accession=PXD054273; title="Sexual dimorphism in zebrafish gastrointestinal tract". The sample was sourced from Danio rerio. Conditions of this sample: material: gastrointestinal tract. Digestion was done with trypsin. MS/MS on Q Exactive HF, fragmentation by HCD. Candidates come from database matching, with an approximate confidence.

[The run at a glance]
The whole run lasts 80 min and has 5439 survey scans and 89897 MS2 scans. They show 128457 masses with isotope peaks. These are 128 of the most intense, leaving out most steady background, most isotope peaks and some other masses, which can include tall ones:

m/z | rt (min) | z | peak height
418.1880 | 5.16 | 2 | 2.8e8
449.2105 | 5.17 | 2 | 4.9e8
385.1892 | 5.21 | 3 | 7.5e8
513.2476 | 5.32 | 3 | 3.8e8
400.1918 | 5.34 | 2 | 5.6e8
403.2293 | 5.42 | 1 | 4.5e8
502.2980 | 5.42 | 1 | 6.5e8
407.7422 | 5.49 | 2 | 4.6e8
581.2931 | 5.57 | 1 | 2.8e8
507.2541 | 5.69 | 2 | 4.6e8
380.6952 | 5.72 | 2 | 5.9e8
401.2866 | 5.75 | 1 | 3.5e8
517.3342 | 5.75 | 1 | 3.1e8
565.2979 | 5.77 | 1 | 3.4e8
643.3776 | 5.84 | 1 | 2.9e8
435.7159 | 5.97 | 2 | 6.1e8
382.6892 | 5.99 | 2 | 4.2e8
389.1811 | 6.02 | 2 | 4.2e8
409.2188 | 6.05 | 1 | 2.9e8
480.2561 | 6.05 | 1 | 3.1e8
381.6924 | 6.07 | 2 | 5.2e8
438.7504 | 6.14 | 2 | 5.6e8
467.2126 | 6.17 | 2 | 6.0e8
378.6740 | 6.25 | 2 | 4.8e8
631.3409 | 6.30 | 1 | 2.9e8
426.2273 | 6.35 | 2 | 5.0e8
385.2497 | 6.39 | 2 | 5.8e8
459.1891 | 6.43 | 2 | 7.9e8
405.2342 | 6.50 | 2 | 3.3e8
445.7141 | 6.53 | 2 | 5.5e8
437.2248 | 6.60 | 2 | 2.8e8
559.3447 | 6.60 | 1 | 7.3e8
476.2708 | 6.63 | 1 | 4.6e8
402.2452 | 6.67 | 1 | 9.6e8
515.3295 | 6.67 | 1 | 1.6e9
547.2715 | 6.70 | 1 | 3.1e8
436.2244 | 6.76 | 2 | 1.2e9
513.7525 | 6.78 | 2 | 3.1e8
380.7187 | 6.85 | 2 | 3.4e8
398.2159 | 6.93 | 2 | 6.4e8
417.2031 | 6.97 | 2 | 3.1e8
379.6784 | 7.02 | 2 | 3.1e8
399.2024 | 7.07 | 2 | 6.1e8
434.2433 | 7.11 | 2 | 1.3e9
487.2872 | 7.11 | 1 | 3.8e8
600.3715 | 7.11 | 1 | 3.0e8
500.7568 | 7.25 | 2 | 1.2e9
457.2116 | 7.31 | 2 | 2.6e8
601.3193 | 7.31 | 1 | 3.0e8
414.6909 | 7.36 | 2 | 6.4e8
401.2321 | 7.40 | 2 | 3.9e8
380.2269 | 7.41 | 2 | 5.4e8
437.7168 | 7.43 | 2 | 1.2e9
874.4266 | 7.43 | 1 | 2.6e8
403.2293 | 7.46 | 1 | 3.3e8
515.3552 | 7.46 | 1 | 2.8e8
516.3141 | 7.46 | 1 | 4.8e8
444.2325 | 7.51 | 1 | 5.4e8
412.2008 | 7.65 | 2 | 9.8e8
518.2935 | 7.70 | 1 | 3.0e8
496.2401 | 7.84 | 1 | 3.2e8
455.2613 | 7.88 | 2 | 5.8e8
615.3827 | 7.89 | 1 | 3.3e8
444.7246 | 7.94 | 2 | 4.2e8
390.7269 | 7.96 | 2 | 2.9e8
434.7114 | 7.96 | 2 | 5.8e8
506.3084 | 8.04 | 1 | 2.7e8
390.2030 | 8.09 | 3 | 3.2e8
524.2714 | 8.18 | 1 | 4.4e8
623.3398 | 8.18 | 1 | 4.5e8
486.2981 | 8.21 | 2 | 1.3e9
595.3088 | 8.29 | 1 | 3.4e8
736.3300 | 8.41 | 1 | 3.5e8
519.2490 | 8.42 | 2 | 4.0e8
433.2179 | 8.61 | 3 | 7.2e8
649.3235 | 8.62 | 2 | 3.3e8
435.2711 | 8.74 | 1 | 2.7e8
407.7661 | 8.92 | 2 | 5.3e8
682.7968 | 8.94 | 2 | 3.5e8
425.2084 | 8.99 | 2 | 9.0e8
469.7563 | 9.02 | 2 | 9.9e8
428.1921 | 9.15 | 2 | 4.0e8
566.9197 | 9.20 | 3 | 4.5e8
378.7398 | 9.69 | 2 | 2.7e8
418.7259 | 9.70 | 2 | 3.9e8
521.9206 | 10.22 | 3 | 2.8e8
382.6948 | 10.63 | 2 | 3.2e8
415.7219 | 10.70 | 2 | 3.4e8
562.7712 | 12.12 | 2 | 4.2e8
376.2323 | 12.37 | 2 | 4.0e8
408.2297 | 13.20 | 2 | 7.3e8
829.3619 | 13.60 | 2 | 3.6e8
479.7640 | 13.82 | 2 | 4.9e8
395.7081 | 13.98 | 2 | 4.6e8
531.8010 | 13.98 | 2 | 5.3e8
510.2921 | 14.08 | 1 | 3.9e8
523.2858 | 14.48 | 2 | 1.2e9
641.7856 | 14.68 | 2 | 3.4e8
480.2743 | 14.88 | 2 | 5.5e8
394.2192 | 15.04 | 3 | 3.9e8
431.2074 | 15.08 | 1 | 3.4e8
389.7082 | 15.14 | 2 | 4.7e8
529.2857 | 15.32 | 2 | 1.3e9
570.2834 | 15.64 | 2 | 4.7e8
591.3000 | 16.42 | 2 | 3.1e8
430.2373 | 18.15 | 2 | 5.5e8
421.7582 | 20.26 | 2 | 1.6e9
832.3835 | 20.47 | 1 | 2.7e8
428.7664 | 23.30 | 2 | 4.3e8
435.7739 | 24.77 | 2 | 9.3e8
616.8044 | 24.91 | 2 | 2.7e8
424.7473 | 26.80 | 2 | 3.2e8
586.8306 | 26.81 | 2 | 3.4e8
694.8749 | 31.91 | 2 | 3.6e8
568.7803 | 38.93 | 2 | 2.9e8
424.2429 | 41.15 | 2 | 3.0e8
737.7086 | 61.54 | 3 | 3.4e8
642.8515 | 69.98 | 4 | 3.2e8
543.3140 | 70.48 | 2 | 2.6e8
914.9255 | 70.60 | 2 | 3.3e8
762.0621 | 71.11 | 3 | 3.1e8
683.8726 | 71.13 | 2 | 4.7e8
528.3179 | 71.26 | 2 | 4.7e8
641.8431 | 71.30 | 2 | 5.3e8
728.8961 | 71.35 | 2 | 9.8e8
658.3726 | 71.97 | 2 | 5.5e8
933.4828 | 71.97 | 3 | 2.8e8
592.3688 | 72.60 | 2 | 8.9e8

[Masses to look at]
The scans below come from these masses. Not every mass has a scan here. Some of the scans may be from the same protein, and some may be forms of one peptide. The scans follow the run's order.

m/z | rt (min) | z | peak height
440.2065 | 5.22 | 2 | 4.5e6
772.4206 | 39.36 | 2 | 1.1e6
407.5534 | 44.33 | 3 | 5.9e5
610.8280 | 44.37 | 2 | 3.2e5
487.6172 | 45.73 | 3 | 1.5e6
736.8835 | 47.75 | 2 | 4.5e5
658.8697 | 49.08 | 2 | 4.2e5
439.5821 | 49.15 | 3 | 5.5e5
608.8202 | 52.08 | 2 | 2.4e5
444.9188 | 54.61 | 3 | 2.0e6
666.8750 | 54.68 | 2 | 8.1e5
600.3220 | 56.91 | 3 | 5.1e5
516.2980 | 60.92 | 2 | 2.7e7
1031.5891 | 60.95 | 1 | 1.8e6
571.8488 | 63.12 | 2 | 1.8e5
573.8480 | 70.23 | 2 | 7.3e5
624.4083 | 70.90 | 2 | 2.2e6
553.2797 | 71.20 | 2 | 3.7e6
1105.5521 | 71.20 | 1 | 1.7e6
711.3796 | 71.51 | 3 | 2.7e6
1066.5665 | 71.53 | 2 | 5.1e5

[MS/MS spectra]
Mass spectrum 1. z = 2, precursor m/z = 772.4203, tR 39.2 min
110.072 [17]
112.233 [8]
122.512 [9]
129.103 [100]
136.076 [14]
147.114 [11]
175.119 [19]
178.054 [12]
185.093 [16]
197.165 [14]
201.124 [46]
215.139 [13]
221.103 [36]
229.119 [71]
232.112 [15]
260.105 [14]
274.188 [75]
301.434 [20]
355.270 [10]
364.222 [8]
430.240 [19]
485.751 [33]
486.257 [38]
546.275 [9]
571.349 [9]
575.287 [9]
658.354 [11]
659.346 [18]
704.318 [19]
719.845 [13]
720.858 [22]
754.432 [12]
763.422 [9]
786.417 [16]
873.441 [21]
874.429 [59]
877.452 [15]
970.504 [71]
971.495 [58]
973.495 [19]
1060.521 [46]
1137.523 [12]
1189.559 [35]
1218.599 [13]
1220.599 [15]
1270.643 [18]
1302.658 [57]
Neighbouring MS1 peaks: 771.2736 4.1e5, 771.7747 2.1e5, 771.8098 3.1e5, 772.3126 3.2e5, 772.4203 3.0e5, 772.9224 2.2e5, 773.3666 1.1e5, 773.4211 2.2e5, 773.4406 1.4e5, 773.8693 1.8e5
Explained peaks: 175.12 (y1), 274.19 (y2), 575.29 (y5), 704.32 (y6), 874.43 (y8), 973.50 (y9), 1060.52 (y10), 1189.56 (y11), 1302.66 (y12), 355.27 (b3), 571.35 (b5), 364.22 (b7++), 1270.64 (b12), 763.42 (precursor-H2O++)
Proposed peptide: KILESVGIEADDVR (99%)
Protein: Large ribosomal subunit protein P2 (rplp2b, A7E2K4)

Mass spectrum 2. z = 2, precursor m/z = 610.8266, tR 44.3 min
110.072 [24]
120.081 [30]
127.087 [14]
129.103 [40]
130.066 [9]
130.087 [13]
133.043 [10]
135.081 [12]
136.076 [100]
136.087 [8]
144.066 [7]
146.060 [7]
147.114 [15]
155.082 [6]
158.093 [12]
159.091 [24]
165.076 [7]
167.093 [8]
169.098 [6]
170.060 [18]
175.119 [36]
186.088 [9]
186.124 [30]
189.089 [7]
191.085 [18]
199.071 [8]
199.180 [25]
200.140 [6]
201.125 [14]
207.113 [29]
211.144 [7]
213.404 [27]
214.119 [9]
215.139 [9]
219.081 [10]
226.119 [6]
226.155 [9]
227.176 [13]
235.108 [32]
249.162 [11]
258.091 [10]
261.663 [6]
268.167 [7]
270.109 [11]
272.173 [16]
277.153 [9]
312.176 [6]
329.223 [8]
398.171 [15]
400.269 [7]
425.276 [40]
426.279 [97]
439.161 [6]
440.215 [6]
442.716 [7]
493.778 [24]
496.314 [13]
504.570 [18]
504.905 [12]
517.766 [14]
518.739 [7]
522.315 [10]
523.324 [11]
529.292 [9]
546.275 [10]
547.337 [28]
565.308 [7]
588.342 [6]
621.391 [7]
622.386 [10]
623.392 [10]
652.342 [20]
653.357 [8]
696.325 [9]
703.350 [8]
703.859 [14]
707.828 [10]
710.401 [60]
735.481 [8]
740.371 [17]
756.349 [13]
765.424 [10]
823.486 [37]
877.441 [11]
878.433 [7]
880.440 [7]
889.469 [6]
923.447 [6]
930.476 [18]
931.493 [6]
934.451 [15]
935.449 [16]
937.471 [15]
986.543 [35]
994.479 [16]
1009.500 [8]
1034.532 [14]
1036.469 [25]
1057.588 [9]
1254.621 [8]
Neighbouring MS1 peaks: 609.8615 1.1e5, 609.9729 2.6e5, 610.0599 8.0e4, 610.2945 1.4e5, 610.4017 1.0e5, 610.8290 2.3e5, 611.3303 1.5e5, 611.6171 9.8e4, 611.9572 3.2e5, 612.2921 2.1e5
Explained peaks: 175.12 (y1), 272.17 (y2), 400.27 (y3), 547.34 (y4), 710.40 (y5), 823.49 (y6), 986.54 (y7), 493.78 (y7++), 1057.59 (y8), 529.29 (y8++), 235.11 (b2), 398.17 (b3), 158.09 (y1-NH3), 207.11 (a2), 120.08 (imm. F), 136.08 (imm. Y)
Proposed peptide: YAYLYFKPR (99%)
Protein: Si:busm1-6a2.1 (ogfr2, Q08CQ7)

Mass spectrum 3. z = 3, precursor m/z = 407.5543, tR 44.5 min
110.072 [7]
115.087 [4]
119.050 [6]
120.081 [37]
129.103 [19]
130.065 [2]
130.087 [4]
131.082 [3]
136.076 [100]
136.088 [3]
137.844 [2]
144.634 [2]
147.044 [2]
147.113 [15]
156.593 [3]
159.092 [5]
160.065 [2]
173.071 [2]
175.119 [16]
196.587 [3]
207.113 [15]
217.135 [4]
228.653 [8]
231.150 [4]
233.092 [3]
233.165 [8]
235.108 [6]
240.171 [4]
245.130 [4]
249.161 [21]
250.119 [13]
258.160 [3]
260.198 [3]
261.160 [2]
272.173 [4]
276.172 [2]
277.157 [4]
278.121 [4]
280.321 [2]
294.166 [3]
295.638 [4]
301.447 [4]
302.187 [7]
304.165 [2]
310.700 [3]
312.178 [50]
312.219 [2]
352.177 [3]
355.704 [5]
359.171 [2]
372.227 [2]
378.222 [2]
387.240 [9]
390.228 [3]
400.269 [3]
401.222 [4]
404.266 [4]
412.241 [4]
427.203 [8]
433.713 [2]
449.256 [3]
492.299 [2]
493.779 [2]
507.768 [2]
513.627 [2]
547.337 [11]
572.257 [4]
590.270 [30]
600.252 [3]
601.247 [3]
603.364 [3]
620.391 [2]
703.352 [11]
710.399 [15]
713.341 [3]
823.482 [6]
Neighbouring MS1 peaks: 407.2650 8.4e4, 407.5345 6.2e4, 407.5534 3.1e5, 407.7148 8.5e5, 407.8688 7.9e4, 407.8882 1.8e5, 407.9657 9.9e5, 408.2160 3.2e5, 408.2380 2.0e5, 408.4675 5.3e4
Same neutral mass as scan 2, in a different charge state and at about the same time. The peaks in common include that scan's b2, y1, y2, y3, y4, y5, y6 and y7++.
Explained peaks: 175.12 (y1), 272.17 (y2), 400.27 (y3), 547.34 (y4), 710.40 (y5), 355.70 (y5++), 823.48 (y6), 412.24 (y6++), 493.78 (y7++), 235.11 (b2), 207.11 (a2), 120.08 (imm. F), 136.08 (imm. Y)
Proposed peptide: YAYLYFKPR (99%)
Protein: Si:busm1-6a2.1 (ogfr2, Q08CQ7)
Further peaks fit a co-eluting peptide: KKFPFNYIYDHR, 4+, precursor 407.72. Ions: 312.18 (y2), 404.27 (b3), 427.20 (y3), 590.27 (y4), 703.35 (y5)

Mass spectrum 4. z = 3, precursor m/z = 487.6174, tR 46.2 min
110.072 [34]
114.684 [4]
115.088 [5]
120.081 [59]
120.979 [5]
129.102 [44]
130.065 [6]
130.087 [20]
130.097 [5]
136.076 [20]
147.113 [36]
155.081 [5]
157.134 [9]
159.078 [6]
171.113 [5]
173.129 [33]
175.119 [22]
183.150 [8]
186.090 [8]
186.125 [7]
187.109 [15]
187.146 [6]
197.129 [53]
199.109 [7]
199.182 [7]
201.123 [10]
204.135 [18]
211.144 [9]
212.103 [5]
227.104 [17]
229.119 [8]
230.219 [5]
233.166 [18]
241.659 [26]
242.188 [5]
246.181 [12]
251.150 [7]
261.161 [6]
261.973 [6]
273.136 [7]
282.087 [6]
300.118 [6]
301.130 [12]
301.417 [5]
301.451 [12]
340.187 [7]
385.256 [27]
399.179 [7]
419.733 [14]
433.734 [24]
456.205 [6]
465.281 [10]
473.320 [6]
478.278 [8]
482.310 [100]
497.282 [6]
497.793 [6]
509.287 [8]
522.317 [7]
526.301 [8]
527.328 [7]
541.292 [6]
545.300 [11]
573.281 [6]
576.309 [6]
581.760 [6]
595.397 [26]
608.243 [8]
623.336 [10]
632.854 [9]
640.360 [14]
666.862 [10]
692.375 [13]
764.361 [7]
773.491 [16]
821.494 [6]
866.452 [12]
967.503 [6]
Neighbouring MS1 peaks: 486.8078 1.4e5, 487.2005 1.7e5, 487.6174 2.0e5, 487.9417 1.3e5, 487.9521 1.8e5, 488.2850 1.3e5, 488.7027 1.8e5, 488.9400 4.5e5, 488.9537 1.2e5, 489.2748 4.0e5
Explained peaks: 175.12 (y1), 385.26 (y3), 482.31 (y4), 241.66 (y4++), 595.40 (y5), 821.49 (y7), 242.19 (b2), 640.36 (b5), 866.45 (b7), 433.73 (b7++), 465.28 (y4-NH3), 509.29 (b4-NH3), 623.34 (b5-NH3), 340.19 (int(PEL)), 399.18 (int(HFN)), 110.07 (imm. H), 120.08 (imm. F)
Proposed peptide: KIHFNPELPPLR (99%)
Protein: Amine oxidase [flavin-containing] (mao, Q6NSN2)

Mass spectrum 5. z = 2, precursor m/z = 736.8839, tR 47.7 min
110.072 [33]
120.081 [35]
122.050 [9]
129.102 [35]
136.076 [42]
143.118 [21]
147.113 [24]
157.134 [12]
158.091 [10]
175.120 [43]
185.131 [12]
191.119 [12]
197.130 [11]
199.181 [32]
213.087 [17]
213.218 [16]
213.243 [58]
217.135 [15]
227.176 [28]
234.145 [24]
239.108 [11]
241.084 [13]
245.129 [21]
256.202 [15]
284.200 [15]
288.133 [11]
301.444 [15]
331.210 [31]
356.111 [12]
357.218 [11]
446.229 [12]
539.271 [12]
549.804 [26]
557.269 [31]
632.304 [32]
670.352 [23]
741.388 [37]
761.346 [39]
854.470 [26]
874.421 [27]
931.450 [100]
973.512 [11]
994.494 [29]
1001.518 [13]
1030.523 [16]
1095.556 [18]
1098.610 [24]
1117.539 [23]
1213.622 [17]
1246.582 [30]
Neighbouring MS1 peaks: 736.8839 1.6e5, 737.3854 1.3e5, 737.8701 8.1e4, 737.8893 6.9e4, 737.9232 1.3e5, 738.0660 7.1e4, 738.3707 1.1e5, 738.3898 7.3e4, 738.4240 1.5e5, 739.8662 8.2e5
Explained peaks: 175.12 (y1), 446.23 (y3), 632.30 (y5), 761.35 (y6), 874.42 (y7), 931.45 (y8), 1030.52 (y9), 1117.54 (y10), 1246.58 (y11), 227.18 (b2), 158.09 (y1-NH3), 199.18 (a2)
Proposed peptide: ILESVGIEADD(+57.02)VR (35%); ILESVGIEAD(+57.02)DVR (5%)
Positional isomers that this scan does not fully resolve.
Protein: Large ribosomal subunit protein P2 (rplp2b, A7E2K4), if the peptide is right

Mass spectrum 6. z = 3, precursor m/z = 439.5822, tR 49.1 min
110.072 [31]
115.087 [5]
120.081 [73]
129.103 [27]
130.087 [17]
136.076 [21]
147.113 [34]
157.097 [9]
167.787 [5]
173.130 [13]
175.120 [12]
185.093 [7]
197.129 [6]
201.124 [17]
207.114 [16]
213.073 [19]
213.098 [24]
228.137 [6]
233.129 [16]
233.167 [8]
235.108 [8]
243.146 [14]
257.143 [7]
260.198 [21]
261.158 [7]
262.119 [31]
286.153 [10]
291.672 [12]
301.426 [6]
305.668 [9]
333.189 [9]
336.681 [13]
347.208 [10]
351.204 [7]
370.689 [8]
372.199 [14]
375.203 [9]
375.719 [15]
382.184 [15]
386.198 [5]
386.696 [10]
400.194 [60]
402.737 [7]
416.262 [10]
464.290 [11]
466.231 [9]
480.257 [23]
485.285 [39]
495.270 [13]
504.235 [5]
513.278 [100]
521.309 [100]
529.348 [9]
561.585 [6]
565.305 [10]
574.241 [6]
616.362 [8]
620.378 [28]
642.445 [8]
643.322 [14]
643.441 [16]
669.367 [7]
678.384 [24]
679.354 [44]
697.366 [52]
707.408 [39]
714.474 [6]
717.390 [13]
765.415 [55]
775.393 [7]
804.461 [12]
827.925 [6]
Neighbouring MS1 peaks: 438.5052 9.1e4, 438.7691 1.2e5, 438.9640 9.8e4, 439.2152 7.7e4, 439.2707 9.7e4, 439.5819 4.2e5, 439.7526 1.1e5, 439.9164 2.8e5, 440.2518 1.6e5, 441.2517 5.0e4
Explained peaks: 147.11 (y1), 260.20 (y2), 464.29 (y4), 521.31 (y5), 261.16 (y5++), 620.38 (y6), 707.41 (y7), 804.46 (y8), 402.74 (y8++), 286.15 (b2), 400.19 (b3), 513.28 (b4), 257.14 (b4++), 305.67 (b5++), 697.37 (b6), 129.10 (y1-H2O), 130.09 (y1-NH3), 382.18 (b3-H2O), 495.27 (b4-H2O), 679.35 (b6-H2O), 372.20 (a3), 485.29 (a4), 669.37 (a6), 157.10 (int(VG)), 185.09 (int(PS)), 228.14 (int(NL)), 262.12 (int(GGF)), 375.20 (int(GGFL)), 120.08 (imm. F)
Proposed peptide: ERNLPSVGGFLK (99%)
Protein: Amine oxidase [flavin-containing] (mao, Q6NSN2)

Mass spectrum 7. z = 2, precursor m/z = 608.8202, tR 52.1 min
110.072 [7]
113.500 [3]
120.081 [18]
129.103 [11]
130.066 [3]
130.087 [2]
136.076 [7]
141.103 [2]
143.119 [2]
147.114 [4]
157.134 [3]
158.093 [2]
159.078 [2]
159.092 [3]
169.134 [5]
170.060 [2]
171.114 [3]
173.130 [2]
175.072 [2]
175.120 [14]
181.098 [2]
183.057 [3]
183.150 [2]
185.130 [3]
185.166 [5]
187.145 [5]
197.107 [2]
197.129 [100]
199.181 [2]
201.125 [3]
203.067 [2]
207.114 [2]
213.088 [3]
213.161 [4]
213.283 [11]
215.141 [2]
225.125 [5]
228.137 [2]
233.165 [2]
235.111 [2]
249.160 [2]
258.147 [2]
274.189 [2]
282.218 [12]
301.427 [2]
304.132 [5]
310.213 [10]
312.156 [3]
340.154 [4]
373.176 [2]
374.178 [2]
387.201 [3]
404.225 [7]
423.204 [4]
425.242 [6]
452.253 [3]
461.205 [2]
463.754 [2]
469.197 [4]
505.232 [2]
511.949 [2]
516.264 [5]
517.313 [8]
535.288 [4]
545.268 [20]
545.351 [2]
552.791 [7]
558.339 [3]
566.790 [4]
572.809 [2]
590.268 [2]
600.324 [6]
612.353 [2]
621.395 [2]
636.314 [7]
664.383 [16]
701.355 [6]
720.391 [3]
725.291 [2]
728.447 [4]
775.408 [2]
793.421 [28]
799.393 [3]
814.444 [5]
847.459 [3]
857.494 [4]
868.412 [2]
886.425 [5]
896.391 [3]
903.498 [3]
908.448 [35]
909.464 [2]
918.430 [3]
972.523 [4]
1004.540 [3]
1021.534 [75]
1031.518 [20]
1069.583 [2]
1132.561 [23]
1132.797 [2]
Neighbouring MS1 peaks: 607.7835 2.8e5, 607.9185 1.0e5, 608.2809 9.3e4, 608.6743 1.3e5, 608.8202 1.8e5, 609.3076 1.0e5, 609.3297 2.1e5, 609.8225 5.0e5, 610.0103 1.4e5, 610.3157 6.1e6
Explained peaks: 175.12 (y1), 274.19 (y2), 558.34 (y5), 728.45 (y7), 857.49 (y8), 972.52 (y9), 1069.58 (y10), 535.29 (y10++), 158.09 (y1-NH3), 120.08 (imm. F)
Proposed peptide: FPDEGLANVVR (90%)
Protein: von Willebrand factor A domain-containing protein 8 (vwa8, B0R0T1)

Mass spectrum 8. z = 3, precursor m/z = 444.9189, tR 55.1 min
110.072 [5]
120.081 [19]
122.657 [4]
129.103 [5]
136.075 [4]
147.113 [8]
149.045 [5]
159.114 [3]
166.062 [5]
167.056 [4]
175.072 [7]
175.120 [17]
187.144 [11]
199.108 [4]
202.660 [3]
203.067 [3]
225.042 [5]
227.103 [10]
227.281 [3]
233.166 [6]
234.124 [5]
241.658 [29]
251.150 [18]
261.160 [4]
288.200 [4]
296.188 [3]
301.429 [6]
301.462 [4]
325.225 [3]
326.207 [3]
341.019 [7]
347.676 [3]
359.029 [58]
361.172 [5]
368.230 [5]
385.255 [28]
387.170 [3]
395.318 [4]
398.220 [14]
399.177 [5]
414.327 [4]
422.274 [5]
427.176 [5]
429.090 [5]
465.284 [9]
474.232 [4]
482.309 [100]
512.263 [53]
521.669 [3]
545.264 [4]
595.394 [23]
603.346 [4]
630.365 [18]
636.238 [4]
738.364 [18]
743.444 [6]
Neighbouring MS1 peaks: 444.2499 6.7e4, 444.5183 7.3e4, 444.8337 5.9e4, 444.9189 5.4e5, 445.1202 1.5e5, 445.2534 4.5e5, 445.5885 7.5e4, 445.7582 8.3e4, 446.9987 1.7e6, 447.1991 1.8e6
Against scan 4, this peptide measures about 128.10 Da lighter. The peaks in common include that scan's y1, y3, y4, y4++ and y5. Moved by the same mass: scan 4's b5 to 512.26 (b4 here), b7 to 738.36 (b6 here).
Explained peaks: 175.12 (y1), 288.20 (y2), 385.26 (y3), 482.31 (y4), 241.66 (y4++), 595.39 (y5), 251.15 (b2), 398.22 (b3), 512.26 (b4), 738.36 (b6), 368.23 (y3-NH3), 465.28 (y4-NH3), 361.17 (b6-NH3++), 199.11 (int(PE-CO)), 227.10 (int(PE)), 399.18 (int(HFN)), 110.07 (imm. H), 120.08 (imm. F)
Proposed peptide: IHFNPELPPLR (99%)
Protein: Amine oxidase [flavin-containing] (mao, Q6NSN2)

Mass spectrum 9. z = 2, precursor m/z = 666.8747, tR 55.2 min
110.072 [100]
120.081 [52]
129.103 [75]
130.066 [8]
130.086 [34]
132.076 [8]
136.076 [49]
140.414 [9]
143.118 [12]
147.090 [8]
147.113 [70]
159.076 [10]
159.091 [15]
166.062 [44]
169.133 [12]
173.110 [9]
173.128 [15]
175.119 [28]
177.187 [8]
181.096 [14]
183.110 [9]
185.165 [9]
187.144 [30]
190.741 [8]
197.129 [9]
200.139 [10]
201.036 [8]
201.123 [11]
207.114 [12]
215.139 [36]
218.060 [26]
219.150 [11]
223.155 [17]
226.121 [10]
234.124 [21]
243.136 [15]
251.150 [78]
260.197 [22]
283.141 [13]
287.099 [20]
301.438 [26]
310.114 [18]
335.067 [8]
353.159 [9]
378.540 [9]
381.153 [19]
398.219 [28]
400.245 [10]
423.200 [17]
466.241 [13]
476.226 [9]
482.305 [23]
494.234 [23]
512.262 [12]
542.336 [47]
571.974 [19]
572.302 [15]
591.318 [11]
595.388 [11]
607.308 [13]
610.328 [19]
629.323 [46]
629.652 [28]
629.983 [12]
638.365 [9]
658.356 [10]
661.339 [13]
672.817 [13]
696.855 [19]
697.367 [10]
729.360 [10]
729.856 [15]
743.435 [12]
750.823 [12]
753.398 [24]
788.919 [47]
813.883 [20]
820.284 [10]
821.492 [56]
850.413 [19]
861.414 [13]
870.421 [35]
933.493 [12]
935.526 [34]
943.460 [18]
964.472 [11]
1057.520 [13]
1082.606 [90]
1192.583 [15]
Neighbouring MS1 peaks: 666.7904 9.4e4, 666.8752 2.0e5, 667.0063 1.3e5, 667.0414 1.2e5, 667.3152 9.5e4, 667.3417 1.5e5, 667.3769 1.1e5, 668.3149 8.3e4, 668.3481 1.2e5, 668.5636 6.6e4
The same neutral mass as scan 8, in a different charge state and at about the same time. Shared peaks include scan 8's b2, b3, b4, y1, y4 and y5.
Explained peaks: 175.12 (y1), 482.31 (y4), 595.39 (y5), 821.49 (y7), 935.53 (y8), 1082.61 (y9), 610.33 (y10++), 251.15 (b2), 398.22 (b3), 512.26 (b4), 466.24 (b8-NH3++), 223.16 (a2), 658.36 (precursor-NH3++), 110.07 (imm. H), 120.08 (imm. F)
Proposed peptide: IHFNPELPPLR (99%)
Protein: Amine oxidase [flavin-containing] (mao, Q6NSN2)

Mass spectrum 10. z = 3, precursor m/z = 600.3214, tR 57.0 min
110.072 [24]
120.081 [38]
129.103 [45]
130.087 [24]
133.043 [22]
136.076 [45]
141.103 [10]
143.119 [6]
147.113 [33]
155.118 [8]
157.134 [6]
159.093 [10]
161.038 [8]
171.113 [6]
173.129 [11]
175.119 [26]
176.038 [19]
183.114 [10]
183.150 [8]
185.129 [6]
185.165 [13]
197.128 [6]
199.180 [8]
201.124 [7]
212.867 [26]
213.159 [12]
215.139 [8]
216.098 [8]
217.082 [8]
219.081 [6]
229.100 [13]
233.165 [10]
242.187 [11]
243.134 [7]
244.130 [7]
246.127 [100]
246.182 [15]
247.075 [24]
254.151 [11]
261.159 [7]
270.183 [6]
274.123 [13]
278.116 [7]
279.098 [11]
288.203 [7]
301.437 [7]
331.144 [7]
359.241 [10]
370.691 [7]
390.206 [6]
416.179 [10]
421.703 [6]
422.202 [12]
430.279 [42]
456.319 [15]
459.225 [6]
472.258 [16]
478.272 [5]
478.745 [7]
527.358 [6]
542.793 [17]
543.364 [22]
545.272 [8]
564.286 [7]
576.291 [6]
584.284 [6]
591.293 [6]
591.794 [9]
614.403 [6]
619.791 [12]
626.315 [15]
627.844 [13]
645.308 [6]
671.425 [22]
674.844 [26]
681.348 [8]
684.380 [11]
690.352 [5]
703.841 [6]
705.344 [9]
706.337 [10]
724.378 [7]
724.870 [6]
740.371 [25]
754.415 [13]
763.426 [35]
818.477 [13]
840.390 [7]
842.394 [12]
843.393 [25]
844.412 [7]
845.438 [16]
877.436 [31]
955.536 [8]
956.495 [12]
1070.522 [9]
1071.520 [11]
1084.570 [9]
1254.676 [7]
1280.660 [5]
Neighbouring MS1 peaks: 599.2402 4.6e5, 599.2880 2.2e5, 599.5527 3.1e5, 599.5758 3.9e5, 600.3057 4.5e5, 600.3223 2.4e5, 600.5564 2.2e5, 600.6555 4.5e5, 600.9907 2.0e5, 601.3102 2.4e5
Explained peaks: 147.11 (y1), 246.18 (y2), 456.32 (y4), 527.36 (y5), 818.48 (y7), 955.54 (y8), 478.27 (y8++), 1084.57 (y9), 542.79 (y9++), 1254.68 (y11), 627.84 (y11++), 684.38 (y12++), 763.43 (y14++), 274.12 (b2), 331.14 (b3), 545.27 (b5), 844.41 (b8), 129.10 (y1-H2O), 130.09 (y1-NH3), 754.42 (y14-H2O++), 584.28 (b6-H2O), 133.04 (a1), 246.13 (a2), 110.07 (imm. H), 136.08 (imm. Y)
Proposed peptide: C(+57.02)LGTLGLEHYQAPLVK (99%)
Protein: Si:busm1-6a2.1 (ogfr2, Q08CQ7)

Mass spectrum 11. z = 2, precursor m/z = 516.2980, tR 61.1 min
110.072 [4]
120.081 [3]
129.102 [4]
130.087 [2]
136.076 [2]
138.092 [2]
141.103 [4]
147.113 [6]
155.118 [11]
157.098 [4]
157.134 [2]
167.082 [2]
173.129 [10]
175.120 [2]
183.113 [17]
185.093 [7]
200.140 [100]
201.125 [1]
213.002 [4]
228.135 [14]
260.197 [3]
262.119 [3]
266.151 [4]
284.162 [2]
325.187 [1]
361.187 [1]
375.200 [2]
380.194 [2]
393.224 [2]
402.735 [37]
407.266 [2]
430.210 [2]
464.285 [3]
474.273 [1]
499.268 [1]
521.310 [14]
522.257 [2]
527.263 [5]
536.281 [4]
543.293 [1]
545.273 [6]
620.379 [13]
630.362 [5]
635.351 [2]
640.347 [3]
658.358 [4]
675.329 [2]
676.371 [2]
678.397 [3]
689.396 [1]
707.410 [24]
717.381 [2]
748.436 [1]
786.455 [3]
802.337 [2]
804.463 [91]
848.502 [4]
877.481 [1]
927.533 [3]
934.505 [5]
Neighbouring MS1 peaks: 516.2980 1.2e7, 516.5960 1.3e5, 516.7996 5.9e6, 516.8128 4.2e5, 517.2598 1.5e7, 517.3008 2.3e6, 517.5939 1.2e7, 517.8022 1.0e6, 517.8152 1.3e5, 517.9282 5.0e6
Against scan 6, this peptide measures about 285.14 Da lighter. The peaks in common include that scan's y1, y2, y4, y5, y6, y7, y8 and y8++. Moved by the same mass: that scan's b4 to 228.14 (b2 here).
Explained peaks: 147.11 (y1), 260.20 (y2), 407.27 (y3), 464.29 (y4), 521.31 (y5), 620.38 (y6), 707.41 (y7), 804.46 (y8), 402.74 (y8++), 228.14 (b2), 325.19 (b3), 129.10 (y1-H2O), 130.09 (y1-NH3), 689.40 (y7-H2O), 786.46 (y8-H2O), 200.14 (a2), 157.10 (int(VG)), 167.08 (int(PS-H2O)), 185.09 (int(PS)), 262.12 (int(GGF)), 266.15 (int(PSV-H2O)), 284.16 (int(PSV)), 361.19 (int(VGGF)), 375.20 (int(GGFL)), 545.27 (int(PSVGGF)), 120.08 (imm. F)
Proposed peptide: NLPSVGGFLK (99%)
Protein: Amine oxidase [flavin-containing] (mao, Q6NSN2)
Further peaks fit a co-eluting peptide: SIYDHGELLEFAR, 3+, precursor 517.26. Ions: 175.12 (y1), 201.13 (b2), 393.22 (y3), 635.35 (y5), 748.44 (y6), 802.34 (b7), 877.48 (y7), 934.51 (y8)

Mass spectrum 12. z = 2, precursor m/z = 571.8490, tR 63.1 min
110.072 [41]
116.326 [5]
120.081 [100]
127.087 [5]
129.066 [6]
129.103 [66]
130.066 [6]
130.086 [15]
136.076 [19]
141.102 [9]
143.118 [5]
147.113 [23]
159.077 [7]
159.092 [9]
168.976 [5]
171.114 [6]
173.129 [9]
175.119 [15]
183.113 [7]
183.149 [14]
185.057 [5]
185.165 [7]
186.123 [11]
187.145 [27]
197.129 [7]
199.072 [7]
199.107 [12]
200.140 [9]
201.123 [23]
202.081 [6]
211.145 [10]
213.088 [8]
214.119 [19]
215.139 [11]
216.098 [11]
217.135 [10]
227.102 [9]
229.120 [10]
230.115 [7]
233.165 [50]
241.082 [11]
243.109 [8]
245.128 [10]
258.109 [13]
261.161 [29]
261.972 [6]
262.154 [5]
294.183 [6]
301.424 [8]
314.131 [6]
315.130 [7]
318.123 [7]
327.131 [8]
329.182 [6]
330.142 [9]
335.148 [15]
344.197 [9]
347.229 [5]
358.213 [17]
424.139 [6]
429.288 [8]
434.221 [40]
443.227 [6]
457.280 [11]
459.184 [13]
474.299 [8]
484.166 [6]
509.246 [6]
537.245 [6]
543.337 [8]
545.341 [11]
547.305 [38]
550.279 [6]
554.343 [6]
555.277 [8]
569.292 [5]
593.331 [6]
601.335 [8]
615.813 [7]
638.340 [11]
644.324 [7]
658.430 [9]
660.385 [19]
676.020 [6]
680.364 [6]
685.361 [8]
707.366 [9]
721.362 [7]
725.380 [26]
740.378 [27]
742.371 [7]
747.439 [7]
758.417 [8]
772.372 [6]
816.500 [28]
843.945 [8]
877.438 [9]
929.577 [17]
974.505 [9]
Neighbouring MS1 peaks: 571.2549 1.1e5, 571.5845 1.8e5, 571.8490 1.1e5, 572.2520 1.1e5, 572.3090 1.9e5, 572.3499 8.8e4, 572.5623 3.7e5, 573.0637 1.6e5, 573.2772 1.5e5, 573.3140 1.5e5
Explained peaks: 175.12 (y1), 262.15 (y2), 474.30 (y4), 545.34 (y5), 658.43 (y6), 816.50 (y8), 929.58 (y9), 214.12 (b2), 245.13 (y2-NH3), 358.21 (y3-NH3), 457.28 (y4-NH3), 186.12 (a2)
Proposed peptide: VNLGTLAVLSR (90%)
Protein: von Willebrand factor A domain-containing protein 8 (vwa8, B0R0T1)

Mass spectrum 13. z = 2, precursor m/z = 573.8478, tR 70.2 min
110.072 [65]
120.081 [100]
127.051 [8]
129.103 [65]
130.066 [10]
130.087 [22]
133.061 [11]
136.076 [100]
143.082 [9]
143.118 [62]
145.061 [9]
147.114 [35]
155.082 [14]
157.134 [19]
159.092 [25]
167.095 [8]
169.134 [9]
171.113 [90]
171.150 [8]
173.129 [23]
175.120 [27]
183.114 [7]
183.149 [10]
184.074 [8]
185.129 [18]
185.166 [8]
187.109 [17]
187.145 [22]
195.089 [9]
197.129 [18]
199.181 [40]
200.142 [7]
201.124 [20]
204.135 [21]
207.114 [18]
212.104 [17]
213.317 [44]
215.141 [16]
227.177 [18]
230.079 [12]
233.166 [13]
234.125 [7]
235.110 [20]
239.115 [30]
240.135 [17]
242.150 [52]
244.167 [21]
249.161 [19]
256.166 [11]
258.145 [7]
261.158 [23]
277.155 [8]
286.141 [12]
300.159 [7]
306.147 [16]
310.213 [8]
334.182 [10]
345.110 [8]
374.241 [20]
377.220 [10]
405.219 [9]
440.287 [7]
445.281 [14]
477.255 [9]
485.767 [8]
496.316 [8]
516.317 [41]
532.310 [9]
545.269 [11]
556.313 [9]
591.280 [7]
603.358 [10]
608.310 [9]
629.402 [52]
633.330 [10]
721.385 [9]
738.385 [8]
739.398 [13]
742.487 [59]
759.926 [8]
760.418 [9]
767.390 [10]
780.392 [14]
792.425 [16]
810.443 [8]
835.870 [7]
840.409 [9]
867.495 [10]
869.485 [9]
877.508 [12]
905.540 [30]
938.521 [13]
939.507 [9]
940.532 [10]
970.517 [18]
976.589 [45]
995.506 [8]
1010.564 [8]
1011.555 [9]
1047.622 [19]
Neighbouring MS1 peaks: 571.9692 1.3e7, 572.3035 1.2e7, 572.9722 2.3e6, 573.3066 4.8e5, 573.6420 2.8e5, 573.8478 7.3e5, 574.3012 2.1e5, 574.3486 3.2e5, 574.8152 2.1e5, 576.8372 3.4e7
Explained peaks: 147.11 (y1), 204.14 (y2), 261.16 (y3), 374.24 (y4), 445.28 (y5), 516.32 (y6), 629.40 (y7), 742.49 (y8), 905.54 (y9), 976.59 (y10), 1047.62 (y11), 171.11 (b2), 242.15 (b3), 405.22 (b4), 129.10 (y1-H2O), 130.09 (y1-NH3), 187.11 (y2-NH3), 143.12 (a2), 377.22 (a4), 256.17 (int(LAA)), 306.15 (int(AAY)), 136.08 (imm. Y)
Proposed peptide: VAAYLLAALGGK (99%)
Protein: Large ribosomal subunit protein P2 (rplp2b, A7E2K4)

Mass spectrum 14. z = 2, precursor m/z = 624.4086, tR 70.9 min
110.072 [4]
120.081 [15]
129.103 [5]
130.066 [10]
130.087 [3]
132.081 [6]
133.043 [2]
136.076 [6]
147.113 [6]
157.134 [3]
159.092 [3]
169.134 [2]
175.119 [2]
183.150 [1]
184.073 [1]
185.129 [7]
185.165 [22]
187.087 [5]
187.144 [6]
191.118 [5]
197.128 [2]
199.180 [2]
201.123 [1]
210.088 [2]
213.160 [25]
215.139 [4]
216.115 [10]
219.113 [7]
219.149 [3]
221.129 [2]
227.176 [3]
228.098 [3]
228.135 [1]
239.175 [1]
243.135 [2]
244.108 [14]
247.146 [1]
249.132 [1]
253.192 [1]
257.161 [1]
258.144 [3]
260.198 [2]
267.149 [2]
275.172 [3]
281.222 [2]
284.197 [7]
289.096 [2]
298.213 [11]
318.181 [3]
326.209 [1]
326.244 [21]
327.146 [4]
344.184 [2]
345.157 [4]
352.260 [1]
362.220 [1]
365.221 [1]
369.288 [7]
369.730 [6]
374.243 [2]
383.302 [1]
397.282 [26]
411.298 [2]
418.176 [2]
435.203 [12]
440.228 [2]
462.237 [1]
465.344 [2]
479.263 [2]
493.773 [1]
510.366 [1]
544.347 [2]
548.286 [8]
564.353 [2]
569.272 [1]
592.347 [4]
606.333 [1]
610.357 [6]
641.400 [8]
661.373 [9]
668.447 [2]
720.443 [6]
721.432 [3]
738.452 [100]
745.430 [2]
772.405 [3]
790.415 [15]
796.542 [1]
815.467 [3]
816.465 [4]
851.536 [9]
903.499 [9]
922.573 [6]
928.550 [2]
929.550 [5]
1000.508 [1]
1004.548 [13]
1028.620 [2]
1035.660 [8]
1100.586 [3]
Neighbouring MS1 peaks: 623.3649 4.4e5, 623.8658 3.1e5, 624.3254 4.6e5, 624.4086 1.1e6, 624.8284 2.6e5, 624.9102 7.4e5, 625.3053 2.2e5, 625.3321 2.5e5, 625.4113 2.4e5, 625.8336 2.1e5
Explained peaks: 147.11 (y1), 260.20 (y2), 374.24 (y3), 544.35 (y5), 641.40 (y6), 738.45 (y7), 369.73 (y7++), 851.54 (y8), 922.57 (y9), 1035.66 (y10), 213.16 (b2), 326.24 (b3), 397.28 (b4), 510.37 (b5), 129.10 (y1-H2O), 130.09 (y1-NH3), 721.43 (y7-NH3), 185.17 (a2), 369.29 (a4), 157.13 (int(LA-CO)), 185.13 (int(LA)), 199.18 (int(IL-CO)), 227.18 (int(IL)), 228.14 (int(LN)), 298.21 (int(ILA)), 365.22 (int(IPPG)), 411.30 (int(ILAI)), 479.26 (int(PPGLN)), 592.35 (int(PPGLNL))
Proposed peptide: VILAIPPGLNLK (99%)
Protein: Amine oxidase [flavin-containing] (mao, Q6NSN2)

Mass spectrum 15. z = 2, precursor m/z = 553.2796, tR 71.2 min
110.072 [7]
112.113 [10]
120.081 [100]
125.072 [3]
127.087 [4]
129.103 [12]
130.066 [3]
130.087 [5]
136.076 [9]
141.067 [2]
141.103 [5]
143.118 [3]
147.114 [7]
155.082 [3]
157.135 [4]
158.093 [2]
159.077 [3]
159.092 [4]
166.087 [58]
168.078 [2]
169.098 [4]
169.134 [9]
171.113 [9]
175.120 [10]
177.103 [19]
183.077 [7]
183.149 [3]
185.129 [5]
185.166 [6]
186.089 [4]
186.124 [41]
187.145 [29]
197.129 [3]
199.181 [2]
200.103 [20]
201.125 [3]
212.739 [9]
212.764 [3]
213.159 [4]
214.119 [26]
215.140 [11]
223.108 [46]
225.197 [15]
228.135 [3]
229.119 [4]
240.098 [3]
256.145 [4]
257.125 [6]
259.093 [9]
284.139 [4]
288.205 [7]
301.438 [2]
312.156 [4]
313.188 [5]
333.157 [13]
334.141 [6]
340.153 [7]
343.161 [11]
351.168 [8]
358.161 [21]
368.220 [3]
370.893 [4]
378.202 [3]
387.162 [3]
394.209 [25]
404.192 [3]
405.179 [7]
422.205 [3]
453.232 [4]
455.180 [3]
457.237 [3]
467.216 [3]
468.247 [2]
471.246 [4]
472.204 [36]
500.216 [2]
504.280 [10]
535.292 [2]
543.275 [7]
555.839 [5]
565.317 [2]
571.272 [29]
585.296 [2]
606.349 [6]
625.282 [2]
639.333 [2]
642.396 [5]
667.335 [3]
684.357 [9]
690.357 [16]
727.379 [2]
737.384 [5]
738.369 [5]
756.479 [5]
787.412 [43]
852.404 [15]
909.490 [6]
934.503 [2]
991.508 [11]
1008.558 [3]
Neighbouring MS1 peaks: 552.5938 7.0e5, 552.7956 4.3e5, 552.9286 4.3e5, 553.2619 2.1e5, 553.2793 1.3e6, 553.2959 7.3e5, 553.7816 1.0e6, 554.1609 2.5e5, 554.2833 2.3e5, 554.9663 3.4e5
Explained peaks: 166.09 (y1), 223.11 (y2), 351.17 (y3), 422.21 (y4), 535.29 (y5), 991.51 (y9), 214.12 (b2), 343.16 (b3), 472.20 (b4), 571.27 (b5), 684.36 (b6), 333.16 (y3-H2O), 334.14 (y3-NH3), 404.19 (y4-H2O), 405.18 (y4-NH3), 455.18 (b4-NH3), 667.34 (b6-NH3), 737.38 (b7-H2O), 738.37 (b7-NH3), 186.12 (a2), 543.28 (a5), 157.14 (int(IA-CO)), 158.09 (int(QG-CO)), 185.13 (int(IA)), 185.17 (int(VI-CO)), 186.09 (int(QG)), 200.10 (int(AQ)), 201.13 (int(VE-CO)), 213.16 (int(VI)), 229.12 (int(VE)), 257.13 (int(AQG)), 259.09 (int(EE)), 313.19 (int(IAQ)), 340.15 (int(VEE-H2O)), 358.16 (int(VEE)), 471.25 (int(EEVI)), 120.08 (imm. F)
Proposed peptide: NVEEVIAQGF (99%)
Protein: Large ribosomal subunit protein P2 (rplp2b, A7E2K4)

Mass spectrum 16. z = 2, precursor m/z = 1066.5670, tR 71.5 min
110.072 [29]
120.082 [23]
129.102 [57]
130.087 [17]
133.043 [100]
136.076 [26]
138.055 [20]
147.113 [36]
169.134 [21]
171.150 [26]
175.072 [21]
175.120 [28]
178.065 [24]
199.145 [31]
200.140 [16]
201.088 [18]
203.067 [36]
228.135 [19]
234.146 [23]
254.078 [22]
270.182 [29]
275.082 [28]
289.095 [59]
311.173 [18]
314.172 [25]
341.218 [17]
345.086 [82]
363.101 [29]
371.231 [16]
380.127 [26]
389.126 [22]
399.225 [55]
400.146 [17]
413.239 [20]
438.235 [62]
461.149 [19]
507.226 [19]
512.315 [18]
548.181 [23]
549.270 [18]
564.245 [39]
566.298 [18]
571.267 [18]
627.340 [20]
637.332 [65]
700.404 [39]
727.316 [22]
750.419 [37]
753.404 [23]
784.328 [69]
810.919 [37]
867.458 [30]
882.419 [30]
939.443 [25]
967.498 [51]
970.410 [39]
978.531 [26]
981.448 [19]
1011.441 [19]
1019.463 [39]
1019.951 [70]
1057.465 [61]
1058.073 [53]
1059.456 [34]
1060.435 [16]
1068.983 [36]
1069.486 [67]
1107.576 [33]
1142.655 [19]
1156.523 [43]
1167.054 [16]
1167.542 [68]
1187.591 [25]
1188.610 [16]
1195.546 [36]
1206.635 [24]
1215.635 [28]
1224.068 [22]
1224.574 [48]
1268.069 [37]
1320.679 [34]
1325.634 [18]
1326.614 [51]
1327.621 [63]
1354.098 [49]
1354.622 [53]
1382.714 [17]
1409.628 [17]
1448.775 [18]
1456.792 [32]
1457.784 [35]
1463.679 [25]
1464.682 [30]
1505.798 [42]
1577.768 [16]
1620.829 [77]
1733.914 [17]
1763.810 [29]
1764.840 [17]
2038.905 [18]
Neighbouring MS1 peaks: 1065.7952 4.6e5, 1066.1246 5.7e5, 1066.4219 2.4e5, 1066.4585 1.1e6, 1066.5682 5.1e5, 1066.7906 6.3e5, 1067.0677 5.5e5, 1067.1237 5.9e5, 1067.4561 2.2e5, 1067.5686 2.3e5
Explained peaks: 147.11 (y1), 234.15 (y2), 438.24 (y4), 566.30 (y5), 637.33 (y6), 750.42 (y7), 978.53 (y9), 1107.58 (y10), 1206.64 (y11), 1320.68 (y12), 1448.78 (y13), 1505.80 (y14), 753.40 (y14++), 1620.83 (y15), 810.92 (y15++), 1733.91 (y16), 867.46 (y16++), 967.50 (y18++), 199.15 (b2), 270.18 (b3), 399.23 (b4), 512.32 (b5), 627.34 (b6), 1382.71 (b13), 129.10 (y1-H2O), 130.09 (y1-NH3), 549.27 (y5-NH3), 171.15 (a2), 371.23 (a4), 314.17 (int(AEL)), 413.24 (int(VAEL)), 120.08 (imm. F)
Proposed peptide: VVAELN(+0.98)GKNVEEVIAQGFSK (99%)
Protein: Large ribosomal subunit protein P2 (rplp2b, A7E2K4)

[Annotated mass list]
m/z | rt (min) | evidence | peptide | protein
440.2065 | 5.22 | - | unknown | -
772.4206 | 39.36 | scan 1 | KILESVGIEADDVR | rplp2b
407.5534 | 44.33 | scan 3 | YAYLYFKPR | ogfr2
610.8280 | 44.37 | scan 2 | YAYLYFKPR | ogfr2
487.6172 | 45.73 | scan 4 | KIHFNPELPPLR | mao
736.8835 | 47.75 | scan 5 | ILESVGIEADD(+57.02)VR (only a guess) | rplp2b, if the peptide is right
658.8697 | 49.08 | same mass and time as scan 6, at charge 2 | ERNLPSVGGFLK | mao
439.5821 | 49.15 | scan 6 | ERNLPSVGGFLK | mao
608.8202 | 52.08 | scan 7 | FPDEGLANVVR | vwa8
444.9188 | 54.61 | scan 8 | IHFNPELPPLR | mao
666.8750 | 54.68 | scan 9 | IHFNPELPPLR | mao
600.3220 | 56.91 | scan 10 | C(+57.02)LGTLGLEHYQAPLVK | ogfr2
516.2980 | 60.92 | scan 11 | NLPSVGGFLK | mao
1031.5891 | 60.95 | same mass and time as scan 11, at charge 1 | NLPSVGGFLK | mao
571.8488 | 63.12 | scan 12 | VNLGTLAVLSR | vwa8
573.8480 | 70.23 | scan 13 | VAAYLLAALGGK | rplp2b
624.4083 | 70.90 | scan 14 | VILAIPPGLNLK | mao
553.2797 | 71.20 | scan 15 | NVEEVIAQGF | rplp2b
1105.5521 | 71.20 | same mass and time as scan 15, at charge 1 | NVEEVIAQGF | rplp2b
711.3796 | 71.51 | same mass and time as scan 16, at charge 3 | VVAELN(+0.98)GKNVEEVIAQGFSK | rplp2b
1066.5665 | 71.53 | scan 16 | VVAELN(+0.98)GKNVEEVIAQGFSK | rplp2b

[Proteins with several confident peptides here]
- Scans 1, 13, 15 and 16: 4 peptides of Large ribosomal subunit protein P2 (rplp2b, A7E2K4). These scans cover residues 4-15, 25-38 and 42-61 of its 114 residues. Scan 5 may belong here too.
- Scans 2, 3 and 10: 2 peptides of Si:busm1-6a2.1 (ogfr2, Q08CQ7). These scans cover residues 201-216 and 255-263 of its 329 residues.
- Scans 4, 6, 8, 9, 11 and 14: 5 peptides of Amine oxidase [flavin-containing] (mao, Q6NSN2). These scans cover residues 261-283 and 484-495 of its 522 residues.
- Scans 7 and 12: 2 peptides of von Willebrand factor A domain-containing protein 8 (vwa8, B0R0T1). These scans cover residues 511-521 and 981-991 of its 1896 residues.